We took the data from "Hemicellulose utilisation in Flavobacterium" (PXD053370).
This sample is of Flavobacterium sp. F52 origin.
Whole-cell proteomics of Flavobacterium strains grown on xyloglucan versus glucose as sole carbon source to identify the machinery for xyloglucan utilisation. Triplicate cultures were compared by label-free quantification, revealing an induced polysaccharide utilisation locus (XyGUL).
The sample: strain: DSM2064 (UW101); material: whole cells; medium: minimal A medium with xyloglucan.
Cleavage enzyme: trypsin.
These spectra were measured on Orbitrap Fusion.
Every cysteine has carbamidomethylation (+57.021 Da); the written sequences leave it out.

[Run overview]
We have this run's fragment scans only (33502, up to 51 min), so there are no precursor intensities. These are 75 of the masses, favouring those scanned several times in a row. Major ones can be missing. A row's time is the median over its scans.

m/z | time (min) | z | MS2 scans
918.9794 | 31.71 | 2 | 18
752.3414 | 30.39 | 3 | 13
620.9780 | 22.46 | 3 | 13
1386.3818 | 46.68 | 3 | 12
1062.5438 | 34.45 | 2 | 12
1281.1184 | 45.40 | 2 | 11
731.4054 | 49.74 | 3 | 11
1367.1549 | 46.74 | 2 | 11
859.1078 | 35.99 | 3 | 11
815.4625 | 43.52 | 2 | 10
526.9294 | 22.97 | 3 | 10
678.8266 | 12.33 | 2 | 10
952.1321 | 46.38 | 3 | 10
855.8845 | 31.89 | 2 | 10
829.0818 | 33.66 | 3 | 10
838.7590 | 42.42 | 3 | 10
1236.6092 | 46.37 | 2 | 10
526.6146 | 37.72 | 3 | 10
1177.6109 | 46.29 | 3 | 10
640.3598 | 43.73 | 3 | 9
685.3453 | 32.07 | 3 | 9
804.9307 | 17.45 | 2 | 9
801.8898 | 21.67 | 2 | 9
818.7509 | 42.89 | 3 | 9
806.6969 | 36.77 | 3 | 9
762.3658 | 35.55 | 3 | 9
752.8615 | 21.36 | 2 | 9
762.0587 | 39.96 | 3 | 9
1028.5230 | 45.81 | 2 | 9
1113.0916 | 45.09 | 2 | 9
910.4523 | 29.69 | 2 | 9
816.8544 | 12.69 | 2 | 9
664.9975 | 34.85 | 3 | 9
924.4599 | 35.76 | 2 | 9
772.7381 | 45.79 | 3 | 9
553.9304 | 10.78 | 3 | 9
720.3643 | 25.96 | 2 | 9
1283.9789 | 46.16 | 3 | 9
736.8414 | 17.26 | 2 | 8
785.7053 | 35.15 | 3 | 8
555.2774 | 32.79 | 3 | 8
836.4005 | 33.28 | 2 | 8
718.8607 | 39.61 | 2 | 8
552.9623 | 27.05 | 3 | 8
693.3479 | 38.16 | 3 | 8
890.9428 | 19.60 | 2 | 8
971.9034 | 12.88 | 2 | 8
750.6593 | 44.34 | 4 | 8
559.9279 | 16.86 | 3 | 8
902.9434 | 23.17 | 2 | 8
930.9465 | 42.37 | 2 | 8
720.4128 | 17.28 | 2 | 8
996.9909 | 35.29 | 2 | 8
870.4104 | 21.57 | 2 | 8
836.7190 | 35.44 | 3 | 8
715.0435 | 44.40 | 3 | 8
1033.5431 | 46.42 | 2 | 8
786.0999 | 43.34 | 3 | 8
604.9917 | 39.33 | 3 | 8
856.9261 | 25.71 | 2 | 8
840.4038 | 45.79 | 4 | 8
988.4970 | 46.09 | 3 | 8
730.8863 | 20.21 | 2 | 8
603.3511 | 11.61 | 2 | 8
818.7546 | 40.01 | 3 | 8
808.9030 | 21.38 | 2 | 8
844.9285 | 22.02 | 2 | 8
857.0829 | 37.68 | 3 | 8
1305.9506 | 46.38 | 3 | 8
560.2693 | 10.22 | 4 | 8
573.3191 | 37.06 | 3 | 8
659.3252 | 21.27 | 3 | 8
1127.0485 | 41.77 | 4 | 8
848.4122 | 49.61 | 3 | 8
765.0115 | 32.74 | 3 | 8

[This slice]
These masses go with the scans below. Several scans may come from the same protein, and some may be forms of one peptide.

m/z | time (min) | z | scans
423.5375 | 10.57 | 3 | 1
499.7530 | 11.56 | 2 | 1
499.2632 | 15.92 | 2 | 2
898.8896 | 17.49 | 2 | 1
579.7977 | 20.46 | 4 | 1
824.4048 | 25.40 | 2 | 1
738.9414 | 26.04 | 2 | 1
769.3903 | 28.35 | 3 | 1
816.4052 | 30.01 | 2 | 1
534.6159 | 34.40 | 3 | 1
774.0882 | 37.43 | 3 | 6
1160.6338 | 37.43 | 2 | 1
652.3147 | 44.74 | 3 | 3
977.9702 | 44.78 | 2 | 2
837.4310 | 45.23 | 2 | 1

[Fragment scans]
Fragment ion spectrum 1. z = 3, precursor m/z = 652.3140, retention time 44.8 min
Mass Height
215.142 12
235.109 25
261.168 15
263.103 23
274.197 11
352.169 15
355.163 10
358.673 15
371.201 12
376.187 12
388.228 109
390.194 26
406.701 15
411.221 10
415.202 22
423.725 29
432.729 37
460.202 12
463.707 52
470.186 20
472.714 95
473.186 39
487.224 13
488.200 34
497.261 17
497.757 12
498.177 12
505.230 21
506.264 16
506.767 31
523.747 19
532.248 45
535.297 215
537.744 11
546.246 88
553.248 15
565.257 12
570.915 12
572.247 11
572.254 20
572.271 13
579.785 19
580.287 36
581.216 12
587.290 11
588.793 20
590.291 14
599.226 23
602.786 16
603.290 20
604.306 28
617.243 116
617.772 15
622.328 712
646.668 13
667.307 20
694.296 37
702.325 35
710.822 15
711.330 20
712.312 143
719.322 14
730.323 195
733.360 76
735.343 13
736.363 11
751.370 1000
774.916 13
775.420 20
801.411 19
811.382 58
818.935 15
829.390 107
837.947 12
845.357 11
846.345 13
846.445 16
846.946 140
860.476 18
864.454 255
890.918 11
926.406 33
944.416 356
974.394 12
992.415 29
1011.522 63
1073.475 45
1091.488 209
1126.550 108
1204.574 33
Peptide candidates:
#1 EKDDELVDFLESFNVR (prob. 99%)
Identified fragments: y3 388.228 | y4 535.297 | y5 622.328 | y6 751.370 | y6^2 376.187 | y7 864.454 | y7^2 432.729 | y8 1011.522 | y8^2 506.264 | y9 1126.550 | b4 488.200 | b5 617.243 | b6 730.323 | b7 829.390 | b7^2 415.202 | b8 944.416 | b8^2 472.714 | b9 1091.488 | b9^2 546.246 | b10 1204.574 | b10^2 602.786 | b11^2 667.307 | b12^2 710.822 | b15^2 890.918 | y3-NH3 371.201 | y6-H2O 733.360 | y7-H2O 846.445 | y7-H2O^2 423.725 | y8-H2O^2 497.261 | y8-NH3^2 497.757 | y10-H2O^2 604.306 | b3-H2O 355.163 | b4-H2O 470.186 | b5-H2O 599.226 | b6-H2O 712.312 | b7-H2O 811.382 | b8-H2O 926.406 | b8-H2O^2 463.707 | b9-H2O 1073.475 | a4 460.202 | a6 702.325 | DF internal 263.103 | DDEL internal 473.186 | DFLE internal 505.230 | b10^2 M+1 603.290

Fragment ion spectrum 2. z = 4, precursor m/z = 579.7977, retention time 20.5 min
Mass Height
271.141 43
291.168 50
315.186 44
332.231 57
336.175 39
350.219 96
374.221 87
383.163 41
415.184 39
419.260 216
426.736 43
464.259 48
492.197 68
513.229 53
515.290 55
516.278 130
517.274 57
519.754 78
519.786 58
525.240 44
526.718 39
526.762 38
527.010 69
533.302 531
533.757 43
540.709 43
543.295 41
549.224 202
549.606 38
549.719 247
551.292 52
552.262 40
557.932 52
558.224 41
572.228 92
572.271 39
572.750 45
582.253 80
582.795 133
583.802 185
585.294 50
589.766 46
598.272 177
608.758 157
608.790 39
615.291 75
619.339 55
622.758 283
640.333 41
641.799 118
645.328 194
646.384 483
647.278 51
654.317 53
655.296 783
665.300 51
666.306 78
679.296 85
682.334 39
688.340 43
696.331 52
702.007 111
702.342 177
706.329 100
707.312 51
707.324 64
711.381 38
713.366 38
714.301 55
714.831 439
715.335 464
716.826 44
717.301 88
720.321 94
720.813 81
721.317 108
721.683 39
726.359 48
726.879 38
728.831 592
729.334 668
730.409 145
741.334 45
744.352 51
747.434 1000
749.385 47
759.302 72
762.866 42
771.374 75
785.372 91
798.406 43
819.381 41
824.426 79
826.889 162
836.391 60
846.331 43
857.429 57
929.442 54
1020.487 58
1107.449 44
Peptide candidates:
#1 VIHNSYNTHENFITLNSGKK (prob. 99%)
Identified fragments: y3 332.231 | y4 419.260 | y5 533.302 | y6 646.384 | y7 747.434 | y7^2 374.221 | y18^3 702.007 | y18^4 526.762 | b3 350.219 | b4 464.259 | b5 551.292 | b8 929.442 | b9^2 533.757 | b10^2 598.272 | b11^2 655.296 | b12^2 728.831 | b13^2 785.372 | y5-H2O 515.290 | y5-NH3 516.278 | y6-NH3^2 315.186 | y7-NH3 730.409 | b9-NH3^2 525.240 | b10-NH3^2 589.766 | b12-NH3^2 720.321 | b14-H2O^2 826.889 | y18^4 M+1 527.010 | y18^3 M+1 702.342 | b12^2 M+1 729.334

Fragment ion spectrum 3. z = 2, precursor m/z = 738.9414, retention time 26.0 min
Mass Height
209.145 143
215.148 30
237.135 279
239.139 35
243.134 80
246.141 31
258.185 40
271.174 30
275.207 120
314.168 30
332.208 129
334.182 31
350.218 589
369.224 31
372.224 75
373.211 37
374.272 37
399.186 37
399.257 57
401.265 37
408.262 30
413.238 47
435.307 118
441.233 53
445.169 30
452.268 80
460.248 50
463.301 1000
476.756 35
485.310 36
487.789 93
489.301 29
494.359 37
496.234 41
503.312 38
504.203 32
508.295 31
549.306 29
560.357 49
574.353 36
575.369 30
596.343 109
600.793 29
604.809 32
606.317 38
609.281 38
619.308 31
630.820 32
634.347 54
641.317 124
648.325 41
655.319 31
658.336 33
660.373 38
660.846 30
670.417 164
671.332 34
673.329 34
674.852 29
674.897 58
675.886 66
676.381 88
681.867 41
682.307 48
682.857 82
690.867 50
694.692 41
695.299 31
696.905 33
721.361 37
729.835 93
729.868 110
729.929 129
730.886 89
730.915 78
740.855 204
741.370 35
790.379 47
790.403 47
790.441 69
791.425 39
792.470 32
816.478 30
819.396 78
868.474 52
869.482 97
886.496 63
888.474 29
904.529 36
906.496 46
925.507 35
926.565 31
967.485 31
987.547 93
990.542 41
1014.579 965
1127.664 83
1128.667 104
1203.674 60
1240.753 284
Peptide candidates:
#1 HVLIPTEIAEVKK (prob. 99%)
Identified fragments: y2 275.207 | y3 374.272 | y4 503.312 | y5 574.353 | y7 816.478 | y9 1014.579 | y10 1127.664 | y11 1240.753 | y12^2 670.417 | b2 237.135 | b3 350.218 | b4 463.301 | b5 560.357 | b7 790.441 | b8^2 452.268 | b9^2 487.789 | y2-NH3 258.185 | y4-H2O 485.310 | b3-H2O 332.208 | a4 435.307 | parent-H2O^2 729.929 | EI internal 243.134 | EIA internal 314.168 | IAEV internal 413.238 | IPTE internal 441.233 | PTEIAE internal 641.317 | y10 M+1 1128.667

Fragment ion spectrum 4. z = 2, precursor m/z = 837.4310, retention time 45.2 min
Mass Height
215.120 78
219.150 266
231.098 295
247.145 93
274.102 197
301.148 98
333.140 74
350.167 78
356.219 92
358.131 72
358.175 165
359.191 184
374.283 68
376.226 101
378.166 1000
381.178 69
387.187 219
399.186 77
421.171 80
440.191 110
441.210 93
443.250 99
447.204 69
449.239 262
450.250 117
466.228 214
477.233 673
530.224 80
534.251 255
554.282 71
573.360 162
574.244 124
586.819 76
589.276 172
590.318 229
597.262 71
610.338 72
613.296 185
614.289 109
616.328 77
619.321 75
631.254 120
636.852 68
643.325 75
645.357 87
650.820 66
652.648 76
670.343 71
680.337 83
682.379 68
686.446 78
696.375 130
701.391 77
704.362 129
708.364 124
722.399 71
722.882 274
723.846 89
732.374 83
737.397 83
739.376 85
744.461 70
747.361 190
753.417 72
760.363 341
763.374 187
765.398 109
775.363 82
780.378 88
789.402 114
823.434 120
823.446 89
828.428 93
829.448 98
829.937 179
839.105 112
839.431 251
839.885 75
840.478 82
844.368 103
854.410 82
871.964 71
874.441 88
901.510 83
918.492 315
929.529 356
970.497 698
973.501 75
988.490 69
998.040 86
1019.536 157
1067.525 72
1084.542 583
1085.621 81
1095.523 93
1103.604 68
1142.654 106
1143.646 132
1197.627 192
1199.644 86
Peptide candidates:
#1 TEFVINPIFFGFDK (prob. 99%)
Identified fragments: y4 466.228 | y5 613.296 | y6 760.363 | y8 970.497 | y9 1084.542 | y10 1197.627 | b2 231.098 | b3 378.166 | b4 477.233 | b5 590.318 | b6 704.362 | y9-NH3 1067.525 | a3 350.167 | a4 449.239 | parent-H2O^2 828.428

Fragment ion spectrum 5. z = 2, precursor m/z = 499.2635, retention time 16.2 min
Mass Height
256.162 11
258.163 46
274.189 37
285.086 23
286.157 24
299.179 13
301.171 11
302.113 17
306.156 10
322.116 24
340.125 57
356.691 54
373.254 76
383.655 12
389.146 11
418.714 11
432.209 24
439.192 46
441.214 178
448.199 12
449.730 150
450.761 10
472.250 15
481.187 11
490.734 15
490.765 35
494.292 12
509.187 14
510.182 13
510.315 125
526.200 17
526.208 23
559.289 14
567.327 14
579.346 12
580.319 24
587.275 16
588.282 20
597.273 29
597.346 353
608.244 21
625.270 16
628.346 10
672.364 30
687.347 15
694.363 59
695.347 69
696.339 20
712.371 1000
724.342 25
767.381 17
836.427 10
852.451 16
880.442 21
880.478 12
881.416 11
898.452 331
Peptide candidates:
#1 VWDSHVVR (prob. 99%)
Source protein: 3-isopropylmalate dehydratase large subunit (leuC, A0AAC9CYC9, Flavobacterium anhuiense)
Identified fragments: y2 274.189 | y3 373.254 | y4 510.315 | y5 597.346 | y5^2 299.179 | y6 712.371 | y6^2 356.691 | y7 898.452 | y7^2 449.730 | b2 286.157 | b5 625.270 | b6 724.342 | y5-H2O 579.346 | y5-NH3 580.319 | y6-H2O 694.363 | y6-NH3 695.347 | y7-H2O 880.442 | y7-NH3 881.416 | y7-NH3^2 441.214 | a2 258.163 | WD internal 302.113 | DSH-H2O internal 322.116 | DSH internal 340.125 | WDS internal 389.146 | DSHV internal 439.192 | WDSH internal 526.208

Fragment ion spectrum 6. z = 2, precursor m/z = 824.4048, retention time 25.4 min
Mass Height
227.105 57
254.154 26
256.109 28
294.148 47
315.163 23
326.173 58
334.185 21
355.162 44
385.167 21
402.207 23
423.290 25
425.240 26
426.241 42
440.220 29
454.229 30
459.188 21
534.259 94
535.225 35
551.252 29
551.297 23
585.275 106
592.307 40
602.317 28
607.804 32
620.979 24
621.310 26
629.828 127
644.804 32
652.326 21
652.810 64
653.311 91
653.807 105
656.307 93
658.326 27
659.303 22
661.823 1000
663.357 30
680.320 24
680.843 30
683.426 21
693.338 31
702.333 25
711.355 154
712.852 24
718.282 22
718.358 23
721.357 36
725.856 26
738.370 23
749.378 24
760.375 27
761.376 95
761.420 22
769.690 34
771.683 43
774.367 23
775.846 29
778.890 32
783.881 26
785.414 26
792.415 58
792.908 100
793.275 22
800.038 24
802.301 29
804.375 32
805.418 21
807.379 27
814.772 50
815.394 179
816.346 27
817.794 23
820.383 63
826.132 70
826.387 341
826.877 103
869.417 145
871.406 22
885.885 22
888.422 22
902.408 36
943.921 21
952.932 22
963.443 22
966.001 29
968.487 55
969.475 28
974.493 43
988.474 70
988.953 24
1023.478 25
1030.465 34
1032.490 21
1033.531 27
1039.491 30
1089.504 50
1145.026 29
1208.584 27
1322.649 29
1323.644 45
Peptide candidates:
#1 EPVPEQVNVAYGAM[Oxidation]K (prob. 99%)
Identified fragments: y2 294.148 | y5 585.275 | y6 656.307 | y8 869.417 | y9 968.487 | y12 1322.649 | y12^2 661.823 | y13^2 711.355 | b2 227.105 | b3 326.173 | b6 680.320 | y6-CH4SO 592.307 | y8-CH4SO 805.418 | y12-CH4SO^2 629.828 | y12-H2O^2 652.810 | y12-NH3^2 653.311 | b5-H2O 534.259 | b7-H2O 761.376 | b9-H2O 974.493 | b11-H2O 1208.584 | a6 652.326 | parent-H2O^2 815.394 | PEQ internal 355.162 | VPEQ internal 454.229 | y12-NH3^2 M+1 653.807 | y12 M+1 1323.644

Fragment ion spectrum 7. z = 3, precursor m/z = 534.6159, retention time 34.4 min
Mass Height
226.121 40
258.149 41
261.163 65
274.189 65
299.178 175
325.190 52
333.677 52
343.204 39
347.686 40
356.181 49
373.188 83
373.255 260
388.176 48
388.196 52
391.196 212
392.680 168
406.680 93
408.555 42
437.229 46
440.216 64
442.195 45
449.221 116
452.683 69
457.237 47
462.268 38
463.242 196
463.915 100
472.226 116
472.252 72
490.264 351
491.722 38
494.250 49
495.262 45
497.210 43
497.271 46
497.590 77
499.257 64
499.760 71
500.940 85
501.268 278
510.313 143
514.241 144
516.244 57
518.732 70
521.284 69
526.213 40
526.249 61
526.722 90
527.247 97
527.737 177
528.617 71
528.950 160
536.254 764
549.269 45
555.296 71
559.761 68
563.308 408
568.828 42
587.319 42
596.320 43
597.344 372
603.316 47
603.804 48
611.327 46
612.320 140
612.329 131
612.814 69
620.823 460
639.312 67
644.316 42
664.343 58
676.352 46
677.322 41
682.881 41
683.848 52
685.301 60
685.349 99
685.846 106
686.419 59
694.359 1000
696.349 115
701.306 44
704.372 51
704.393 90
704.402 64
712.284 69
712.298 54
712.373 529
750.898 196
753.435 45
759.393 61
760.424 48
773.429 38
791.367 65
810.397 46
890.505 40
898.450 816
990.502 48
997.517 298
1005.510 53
Relative to scan 5, this peptide measures about 604.31 Da heavier. Shared peaks include that scan's y2, y3, y4, y5, y5^2, y6 and y7.
Peptide candidates:
#1 TLFDKVWDSHVVR (prob. 99%)
Source protein: 3-isopropylmalate dehydratase large subunit (leuC, A0AAC9CYC9, Flavobacterium anhuiense)
Identified fragments: y2 274.189 | y3 373.255 | y4 510.313 | y5 597.344 | y5^2 299.178 | y6 712.373 | y7 898.450 | y8 997.517 | y8^2 499.257 | y9^2 563.308 | y10^2 620.823 | y11^2 694.359 | y11^3 463.242 | y12^2 750.898 | b6 704.402 | b8 1005.510 | y6-H2O^2 347.686 | y8-H2O^2 490.264 | y11-H2O^2 685.349 | y11-NH3^2 685.846 | b5-H2O 587.319 | b7-NH3^2 437.229 | b8-H2O^2 494.250 | parent-H2O^3 528.617 | FDK internal 391.196 | y8^2 M+1 499.760

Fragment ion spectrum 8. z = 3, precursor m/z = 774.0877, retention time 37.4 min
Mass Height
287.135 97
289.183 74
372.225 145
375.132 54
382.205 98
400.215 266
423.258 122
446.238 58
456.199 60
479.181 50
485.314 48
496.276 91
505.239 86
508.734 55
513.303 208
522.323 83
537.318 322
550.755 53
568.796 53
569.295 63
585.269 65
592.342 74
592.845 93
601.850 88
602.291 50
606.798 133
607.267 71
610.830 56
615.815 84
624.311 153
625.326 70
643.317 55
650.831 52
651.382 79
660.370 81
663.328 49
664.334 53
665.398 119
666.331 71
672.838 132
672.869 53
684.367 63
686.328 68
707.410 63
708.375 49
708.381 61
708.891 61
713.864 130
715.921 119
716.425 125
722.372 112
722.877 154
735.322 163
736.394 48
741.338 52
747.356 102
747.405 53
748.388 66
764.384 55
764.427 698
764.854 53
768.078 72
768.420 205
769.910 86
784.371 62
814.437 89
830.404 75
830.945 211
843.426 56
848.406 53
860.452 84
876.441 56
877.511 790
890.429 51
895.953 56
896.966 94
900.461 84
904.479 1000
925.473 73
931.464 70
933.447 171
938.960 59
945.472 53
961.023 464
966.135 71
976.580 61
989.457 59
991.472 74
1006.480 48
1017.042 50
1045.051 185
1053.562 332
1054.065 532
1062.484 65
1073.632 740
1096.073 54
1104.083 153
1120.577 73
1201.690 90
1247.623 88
Peptide candidates:
#1 LTGQIFDDTKQPVIGANVYIK (prob. 99%)
Identified fragments: y3 423.258 | y4 522.323 | y6 707.410 | y7 764.427 | y8 877.511 | y9 976.580 | y10 1073.632 | y10^2 537.318 | y11 1201.690 | y12^2 665.398 | y13^2 715.921 | y15^2 830.945 | y16^2 904.479 | y17^2 961.023 | y19^2 1053.562 | y20^2 1104.083 | y20^3 736.394 | b4 400.215 | b5 513.303 | b6 660.370 | b8 890.429 | b9 991.472 | b11 1247.623 | b11^2 624.311 | b12^2 672.838 | b13^2 722.372 | y7-NH3 747.405 | y19-NH3^2 1045.051 | b4-H2O 382.205 | b5-NH3 496.276 | b12-NH3^2 664.334 | b13-NH3^2 713.864 | b14-H2O^2 769.910 | a4 372.225 | parent-H2O^3 768.078 | parent-NH3^3 768.420 | TGQ internal 287.135 | GQIF internal 446.238 | y13^2 M+1 716.425 | b13^2 M+1 722.877 | y19^2 M+1 1054.065

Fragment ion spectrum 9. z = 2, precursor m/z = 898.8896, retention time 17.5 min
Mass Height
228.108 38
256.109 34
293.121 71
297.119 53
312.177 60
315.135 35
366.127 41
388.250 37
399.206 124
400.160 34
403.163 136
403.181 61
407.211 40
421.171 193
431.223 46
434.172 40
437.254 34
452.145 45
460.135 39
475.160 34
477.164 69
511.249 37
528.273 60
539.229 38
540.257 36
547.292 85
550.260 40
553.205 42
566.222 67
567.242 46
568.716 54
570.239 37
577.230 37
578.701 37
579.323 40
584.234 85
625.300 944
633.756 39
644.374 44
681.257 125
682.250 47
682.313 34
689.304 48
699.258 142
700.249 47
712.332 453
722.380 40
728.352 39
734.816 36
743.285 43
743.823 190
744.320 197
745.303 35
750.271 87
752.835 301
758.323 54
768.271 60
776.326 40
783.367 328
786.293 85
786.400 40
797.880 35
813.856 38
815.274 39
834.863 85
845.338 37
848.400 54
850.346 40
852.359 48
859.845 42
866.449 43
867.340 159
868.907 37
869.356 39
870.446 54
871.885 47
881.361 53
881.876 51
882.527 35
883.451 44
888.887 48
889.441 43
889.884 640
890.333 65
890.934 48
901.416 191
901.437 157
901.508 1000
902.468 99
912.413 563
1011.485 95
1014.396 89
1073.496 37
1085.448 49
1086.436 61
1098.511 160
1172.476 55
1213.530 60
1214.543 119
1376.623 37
Peptide candidates:
#1 EYQYDSVEASPESHR (prob. 99%)
Identified fragments: y2 312.177 | y3 399.206 | y5 625.300 | y6 712.332 | y7 783.367 | y8 912.413 | y9 1011.485 | y10 1098.511 | y11 1213.530 | y12 1376.623 | y13^2 752.835 | b3 421.171 | b4 584.234 | b5 699.258 | b6 786.293 | b8 1014.396 | b9 1085.448 | b10 1172.476 | y13-H2O^2 743.823 | y13-NH3^2 744.320 | b3-H2O 403.163 | b4-H2O 566.222 | b5-H2O 681.257 | b6-H2O 768.271 | b7-H2O 867.340 | parent-H2O^2 889.884 | YDS internal 366.127

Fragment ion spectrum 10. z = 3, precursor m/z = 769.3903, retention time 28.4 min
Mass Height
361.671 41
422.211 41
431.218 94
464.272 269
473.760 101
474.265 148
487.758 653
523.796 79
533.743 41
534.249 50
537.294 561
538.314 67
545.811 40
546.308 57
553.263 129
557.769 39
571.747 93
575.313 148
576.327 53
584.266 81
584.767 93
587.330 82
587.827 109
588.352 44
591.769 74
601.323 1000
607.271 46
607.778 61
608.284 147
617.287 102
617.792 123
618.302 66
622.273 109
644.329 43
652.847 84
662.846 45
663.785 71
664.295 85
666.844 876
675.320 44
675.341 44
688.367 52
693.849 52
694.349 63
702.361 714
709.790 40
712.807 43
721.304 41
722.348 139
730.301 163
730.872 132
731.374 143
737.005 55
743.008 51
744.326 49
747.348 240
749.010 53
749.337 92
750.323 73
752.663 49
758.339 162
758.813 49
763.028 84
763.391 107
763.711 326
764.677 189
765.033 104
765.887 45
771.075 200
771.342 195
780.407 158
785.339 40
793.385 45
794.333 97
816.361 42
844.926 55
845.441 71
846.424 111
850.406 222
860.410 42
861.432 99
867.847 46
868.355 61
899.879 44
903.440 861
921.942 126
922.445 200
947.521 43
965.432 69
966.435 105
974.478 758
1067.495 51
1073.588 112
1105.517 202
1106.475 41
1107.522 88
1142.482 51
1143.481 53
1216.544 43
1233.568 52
Peptide candidates:
#1 GRLHPNEGIVQMAGVEDNLEK (prob. 99%)
Identified fragments: y5 618.302 | y6 747.348 | y7 846.424 | y8 903.440 | y9 974.478 | y10 1105.517 | y10^2 553.263 | y11 1233.568 | y11^2 617.287 | y17^2 921.942 | b4 464.272 | b8 861.432 | b8^2 431.218 | b9^2 487.758 | b10 1073.588 | b10^2 537.294 | b11^2 601.323 | b12^2 666.844 | b13^2 702.361 | b14^2 730.872 | b15^2 780.407 | b16^2 844.926 | y11-NH3 1216.544 | y11-H2O^2 608.284 | b8-H2O^2 422.211 | b13-NH3^2 693.849 | parent-H2O^3 763.391 | parent-NH3^3 763.711 | y11^2 M+1 617.792 | b13-NH3^2 M+1 694.349 | b14^2 M+1 731.374 | y17^2 M+1 922.445

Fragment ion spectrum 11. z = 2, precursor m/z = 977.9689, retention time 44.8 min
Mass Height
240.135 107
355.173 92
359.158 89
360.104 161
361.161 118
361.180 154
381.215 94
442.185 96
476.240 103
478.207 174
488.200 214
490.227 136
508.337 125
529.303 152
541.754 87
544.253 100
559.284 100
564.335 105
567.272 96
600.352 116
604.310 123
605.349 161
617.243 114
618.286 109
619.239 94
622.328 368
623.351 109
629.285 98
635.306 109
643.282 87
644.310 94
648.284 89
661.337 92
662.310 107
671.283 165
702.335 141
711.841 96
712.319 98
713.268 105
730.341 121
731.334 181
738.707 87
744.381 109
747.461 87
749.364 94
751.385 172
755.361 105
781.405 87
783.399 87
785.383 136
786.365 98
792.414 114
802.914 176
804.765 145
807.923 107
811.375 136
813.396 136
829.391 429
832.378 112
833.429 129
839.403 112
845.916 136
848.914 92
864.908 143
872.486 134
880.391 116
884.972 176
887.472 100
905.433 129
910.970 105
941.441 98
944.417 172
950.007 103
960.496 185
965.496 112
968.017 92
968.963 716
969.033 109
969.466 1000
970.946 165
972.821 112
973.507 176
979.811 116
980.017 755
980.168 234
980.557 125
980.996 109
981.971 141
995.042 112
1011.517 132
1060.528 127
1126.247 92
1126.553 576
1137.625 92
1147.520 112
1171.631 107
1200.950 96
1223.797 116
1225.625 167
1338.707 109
The same neutral mass as scan 1, at another charge and at about the same time. The peaks in common include scan 1's b4, b5, b7, b8, y5, y6, y8 and y9.
Peptide candidates:
#1 EKDDELVDFLESFNVR (prob. 90%)
Identified fragments: y5 622.328 | y6 751.385 | y8 1011.517 | y9 1126.553 | y10 1225.625 | y11 1338.707 | b4 488.200 | b5 617.243 | b7 829.391 | b8 944.417 | y5-H2O 604.310 | y11-NH3^2 661.337 | b2-H2O 240.135 | b6-H2O 712.319 | b7-H2O 811.375 | b14-H2O^2 832.378 | parent-H2O^2 968.963 | parent-NH3^2 969.466 | KDD internal 359.158 | DDE internal 360.104

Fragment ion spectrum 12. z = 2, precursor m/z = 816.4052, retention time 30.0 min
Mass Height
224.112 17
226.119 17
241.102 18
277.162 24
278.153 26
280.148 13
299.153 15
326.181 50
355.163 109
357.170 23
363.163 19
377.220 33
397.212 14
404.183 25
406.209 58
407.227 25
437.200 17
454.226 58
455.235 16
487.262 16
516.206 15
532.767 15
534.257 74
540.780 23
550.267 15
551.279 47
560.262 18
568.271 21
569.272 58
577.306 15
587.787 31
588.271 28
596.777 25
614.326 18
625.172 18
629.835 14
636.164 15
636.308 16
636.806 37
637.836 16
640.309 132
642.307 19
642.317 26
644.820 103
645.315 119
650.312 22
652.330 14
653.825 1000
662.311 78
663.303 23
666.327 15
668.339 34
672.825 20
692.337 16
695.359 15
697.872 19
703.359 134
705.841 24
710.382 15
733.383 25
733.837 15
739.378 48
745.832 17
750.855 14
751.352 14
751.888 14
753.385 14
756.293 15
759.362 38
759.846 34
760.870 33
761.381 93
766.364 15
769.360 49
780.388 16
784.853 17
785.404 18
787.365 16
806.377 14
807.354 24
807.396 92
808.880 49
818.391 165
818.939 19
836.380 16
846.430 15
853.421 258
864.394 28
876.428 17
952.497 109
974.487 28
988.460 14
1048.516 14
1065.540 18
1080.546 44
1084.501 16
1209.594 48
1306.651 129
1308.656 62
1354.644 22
Against scan 6, the neutral mass is about 16.00 Da lighter. Moved by the same mass: that scan's y2 to 278.153, y5 to 569.272, y6 to 640.309, y8 to 853.421, y9 to 952.497.
Peptide candidates:
#1 EPVPEQVNVAYGAMK (prob. 99%)
Identified fragments: y2 278.153 | y4 406.209 | y5 569.272 | y6 640.309 | y7 739.378 | y8 853.421 | y9 952.497 | y10 1080.546 | y10^2 540.780 | y11 1209.594 | y12 1306.651 | y12^2 653.825 | y13^2 703.359 | y14^2 751.888 | b13 1354.644 | y11-NH3^2 596.777 | y12-H2O^2 644.820 | y12-NH3^2 645.315 | b5-H2O 534.257 | b6-H2O 662.311 | b6-NH3 663.303 | b7-H2O 761.381 | b9-H2O 974.487 | parent-H2O^2 807.396 | PEQ internal 355.163 | AYGA internal 363.163 | VPEQ internal 454.226 | PVPEQ internal 551.279 | PEQVN internal 568.271

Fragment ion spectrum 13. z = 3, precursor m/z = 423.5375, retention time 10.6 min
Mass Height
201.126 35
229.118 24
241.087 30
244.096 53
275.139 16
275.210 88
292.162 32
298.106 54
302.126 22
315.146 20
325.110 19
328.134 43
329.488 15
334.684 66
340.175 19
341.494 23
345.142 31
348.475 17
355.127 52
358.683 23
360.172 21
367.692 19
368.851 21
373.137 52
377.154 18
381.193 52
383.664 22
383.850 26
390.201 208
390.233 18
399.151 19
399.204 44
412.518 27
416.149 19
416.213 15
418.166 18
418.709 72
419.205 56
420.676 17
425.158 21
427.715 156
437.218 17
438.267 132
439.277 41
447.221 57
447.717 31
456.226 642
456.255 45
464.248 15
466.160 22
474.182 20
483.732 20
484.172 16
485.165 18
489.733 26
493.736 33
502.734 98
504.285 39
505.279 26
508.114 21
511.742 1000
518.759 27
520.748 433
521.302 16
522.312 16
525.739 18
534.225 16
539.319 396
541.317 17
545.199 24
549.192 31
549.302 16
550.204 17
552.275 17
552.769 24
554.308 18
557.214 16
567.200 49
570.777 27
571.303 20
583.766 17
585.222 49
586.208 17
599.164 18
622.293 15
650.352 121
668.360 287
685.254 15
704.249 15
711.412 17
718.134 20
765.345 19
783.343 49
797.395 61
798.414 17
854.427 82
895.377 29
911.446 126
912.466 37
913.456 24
Peptide candidates:
#1 EVEGGEETYKK (prob. 99%)
Source protein: 3-isopropylmalate dehydratase large subunit (leuC, A0AAC9CYC9, Flavobacterium anhuiense)
Identified fragments: y2 275.210 | y3 438.267 | y4 539.319 | y5 668.360 | y5^2 334.684 | y6 797.395 | y6^2 399.204 | y7 854.427 | y7^2 427.715 | y8 911.446 | y8^2 456.226 | y9^2 520.748 | b2 229.118 | y4-H2O 521.302 | y5-H2O 650.352 | y6-H2O^2 390.201 | y7-H2O^2 418.709 | y7-NH3^2 419.205 | y8-H2O^2 447.221 | y8-NH3^2 447.717 | y9-H2O^2 511.742 | a2 201.126 | EGGE internal 373.137

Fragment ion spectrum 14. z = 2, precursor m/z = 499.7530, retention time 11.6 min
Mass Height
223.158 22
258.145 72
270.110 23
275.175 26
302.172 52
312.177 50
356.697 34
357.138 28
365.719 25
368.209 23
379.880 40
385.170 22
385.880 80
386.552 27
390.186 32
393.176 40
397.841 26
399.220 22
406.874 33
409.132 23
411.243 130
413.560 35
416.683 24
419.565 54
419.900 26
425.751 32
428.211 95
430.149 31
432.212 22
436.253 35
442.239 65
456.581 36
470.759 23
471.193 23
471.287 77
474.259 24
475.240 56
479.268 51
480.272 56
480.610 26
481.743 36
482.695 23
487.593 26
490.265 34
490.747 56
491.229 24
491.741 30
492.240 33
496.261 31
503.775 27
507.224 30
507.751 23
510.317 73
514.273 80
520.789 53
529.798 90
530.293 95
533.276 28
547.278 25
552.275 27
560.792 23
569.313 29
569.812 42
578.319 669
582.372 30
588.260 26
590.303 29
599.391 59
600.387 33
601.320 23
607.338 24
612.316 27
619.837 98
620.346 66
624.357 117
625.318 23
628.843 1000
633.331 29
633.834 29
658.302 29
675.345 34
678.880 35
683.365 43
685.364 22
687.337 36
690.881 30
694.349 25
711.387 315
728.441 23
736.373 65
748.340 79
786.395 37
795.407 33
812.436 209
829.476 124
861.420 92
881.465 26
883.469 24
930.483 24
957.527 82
Peptide candidates:
#1 DATSNVVHR (prob. 99%)
Identified fragments: y2 312.177 | y3 411.243 | y4 510.317 | y5 624.357 | y6 711.387 | y7 812.436 | y8 883.469 | y8^2 442.239 | b6 588.260 | y7-NH3 795.407 | b3-H2O 270.110 | b4-H2O 357.138 | parent-H2O^2 490.747

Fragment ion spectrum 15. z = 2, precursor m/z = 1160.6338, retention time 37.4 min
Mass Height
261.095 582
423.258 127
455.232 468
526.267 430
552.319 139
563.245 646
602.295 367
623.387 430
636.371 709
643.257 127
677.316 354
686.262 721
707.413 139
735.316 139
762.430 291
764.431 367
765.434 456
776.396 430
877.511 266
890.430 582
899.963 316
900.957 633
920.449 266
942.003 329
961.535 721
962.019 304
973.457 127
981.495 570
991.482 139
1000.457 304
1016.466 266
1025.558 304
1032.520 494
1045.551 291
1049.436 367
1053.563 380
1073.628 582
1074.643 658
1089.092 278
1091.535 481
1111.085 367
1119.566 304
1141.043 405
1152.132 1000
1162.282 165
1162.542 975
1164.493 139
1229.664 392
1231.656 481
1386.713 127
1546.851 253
The same neutral mass as scan 8, at another charge and at about the same time. Shared peaks include that scan's b8, b9, y3, y6, y7, y8, y10 and y19^2.
Peptide candidates:
#1 LTGQIFDDTKQPVIGANVYIK (prob. 99%)
Identified fragments: y3 423.258 | y5 636.371 | y6 707.413 | y7 764.431 | y8 877.511 | y10 1073.628 | y19^2 1053.563 | b8 890.430 | b9 991.482 | b10 1119.566 | b17^2 899.963 | b9-H2O 973.457 | parent-NH3^2 1152.132

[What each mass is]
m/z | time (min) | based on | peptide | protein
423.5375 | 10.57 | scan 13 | EVEGGEETYKK | leuC
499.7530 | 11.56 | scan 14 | DATSNVVHR | -
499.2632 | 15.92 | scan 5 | VWDSHVVR | leuC
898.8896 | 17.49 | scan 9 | EYQYDSVEASPESHR | -
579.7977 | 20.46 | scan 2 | VIHNSYNTHENFITLNSGKK | -
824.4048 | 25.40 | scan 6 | EPVPEQVNVAYGAM[Oxidation]K | -
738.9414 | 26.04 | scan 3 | HVLIPTEIAEVKK | -
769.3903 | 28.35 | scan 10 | GRLHPNEGIVQMAGVEDNLEK | -
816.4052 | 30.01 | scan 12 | EPVPEQVNVAYGAMK | -
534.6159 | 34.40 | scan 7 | TLFDKVWDSHVVR | leuC
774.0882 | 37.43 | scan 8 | LTGQIFDDTKQPVIGANVYIK | -
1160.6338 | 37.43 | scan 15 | LTGQIFDDTKQPVIGANVYIK | -
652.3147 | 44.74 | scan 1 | EKDDELVDFLESFNVR | -
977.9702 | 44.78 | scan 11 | EKDDELVDFLESFNVR | -
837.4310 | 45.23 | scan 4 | TEFVINPIFFGFDK | -

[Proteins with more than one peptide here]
- Scans 5, 7 and 13: 3 peptides of 3-isopropylmalate dehydratase large subunit (leuC, A0AAC9CYC9, Flavobacterium anhuiense). These scans cover residues 4-16 and 309-319 of its 464 residues.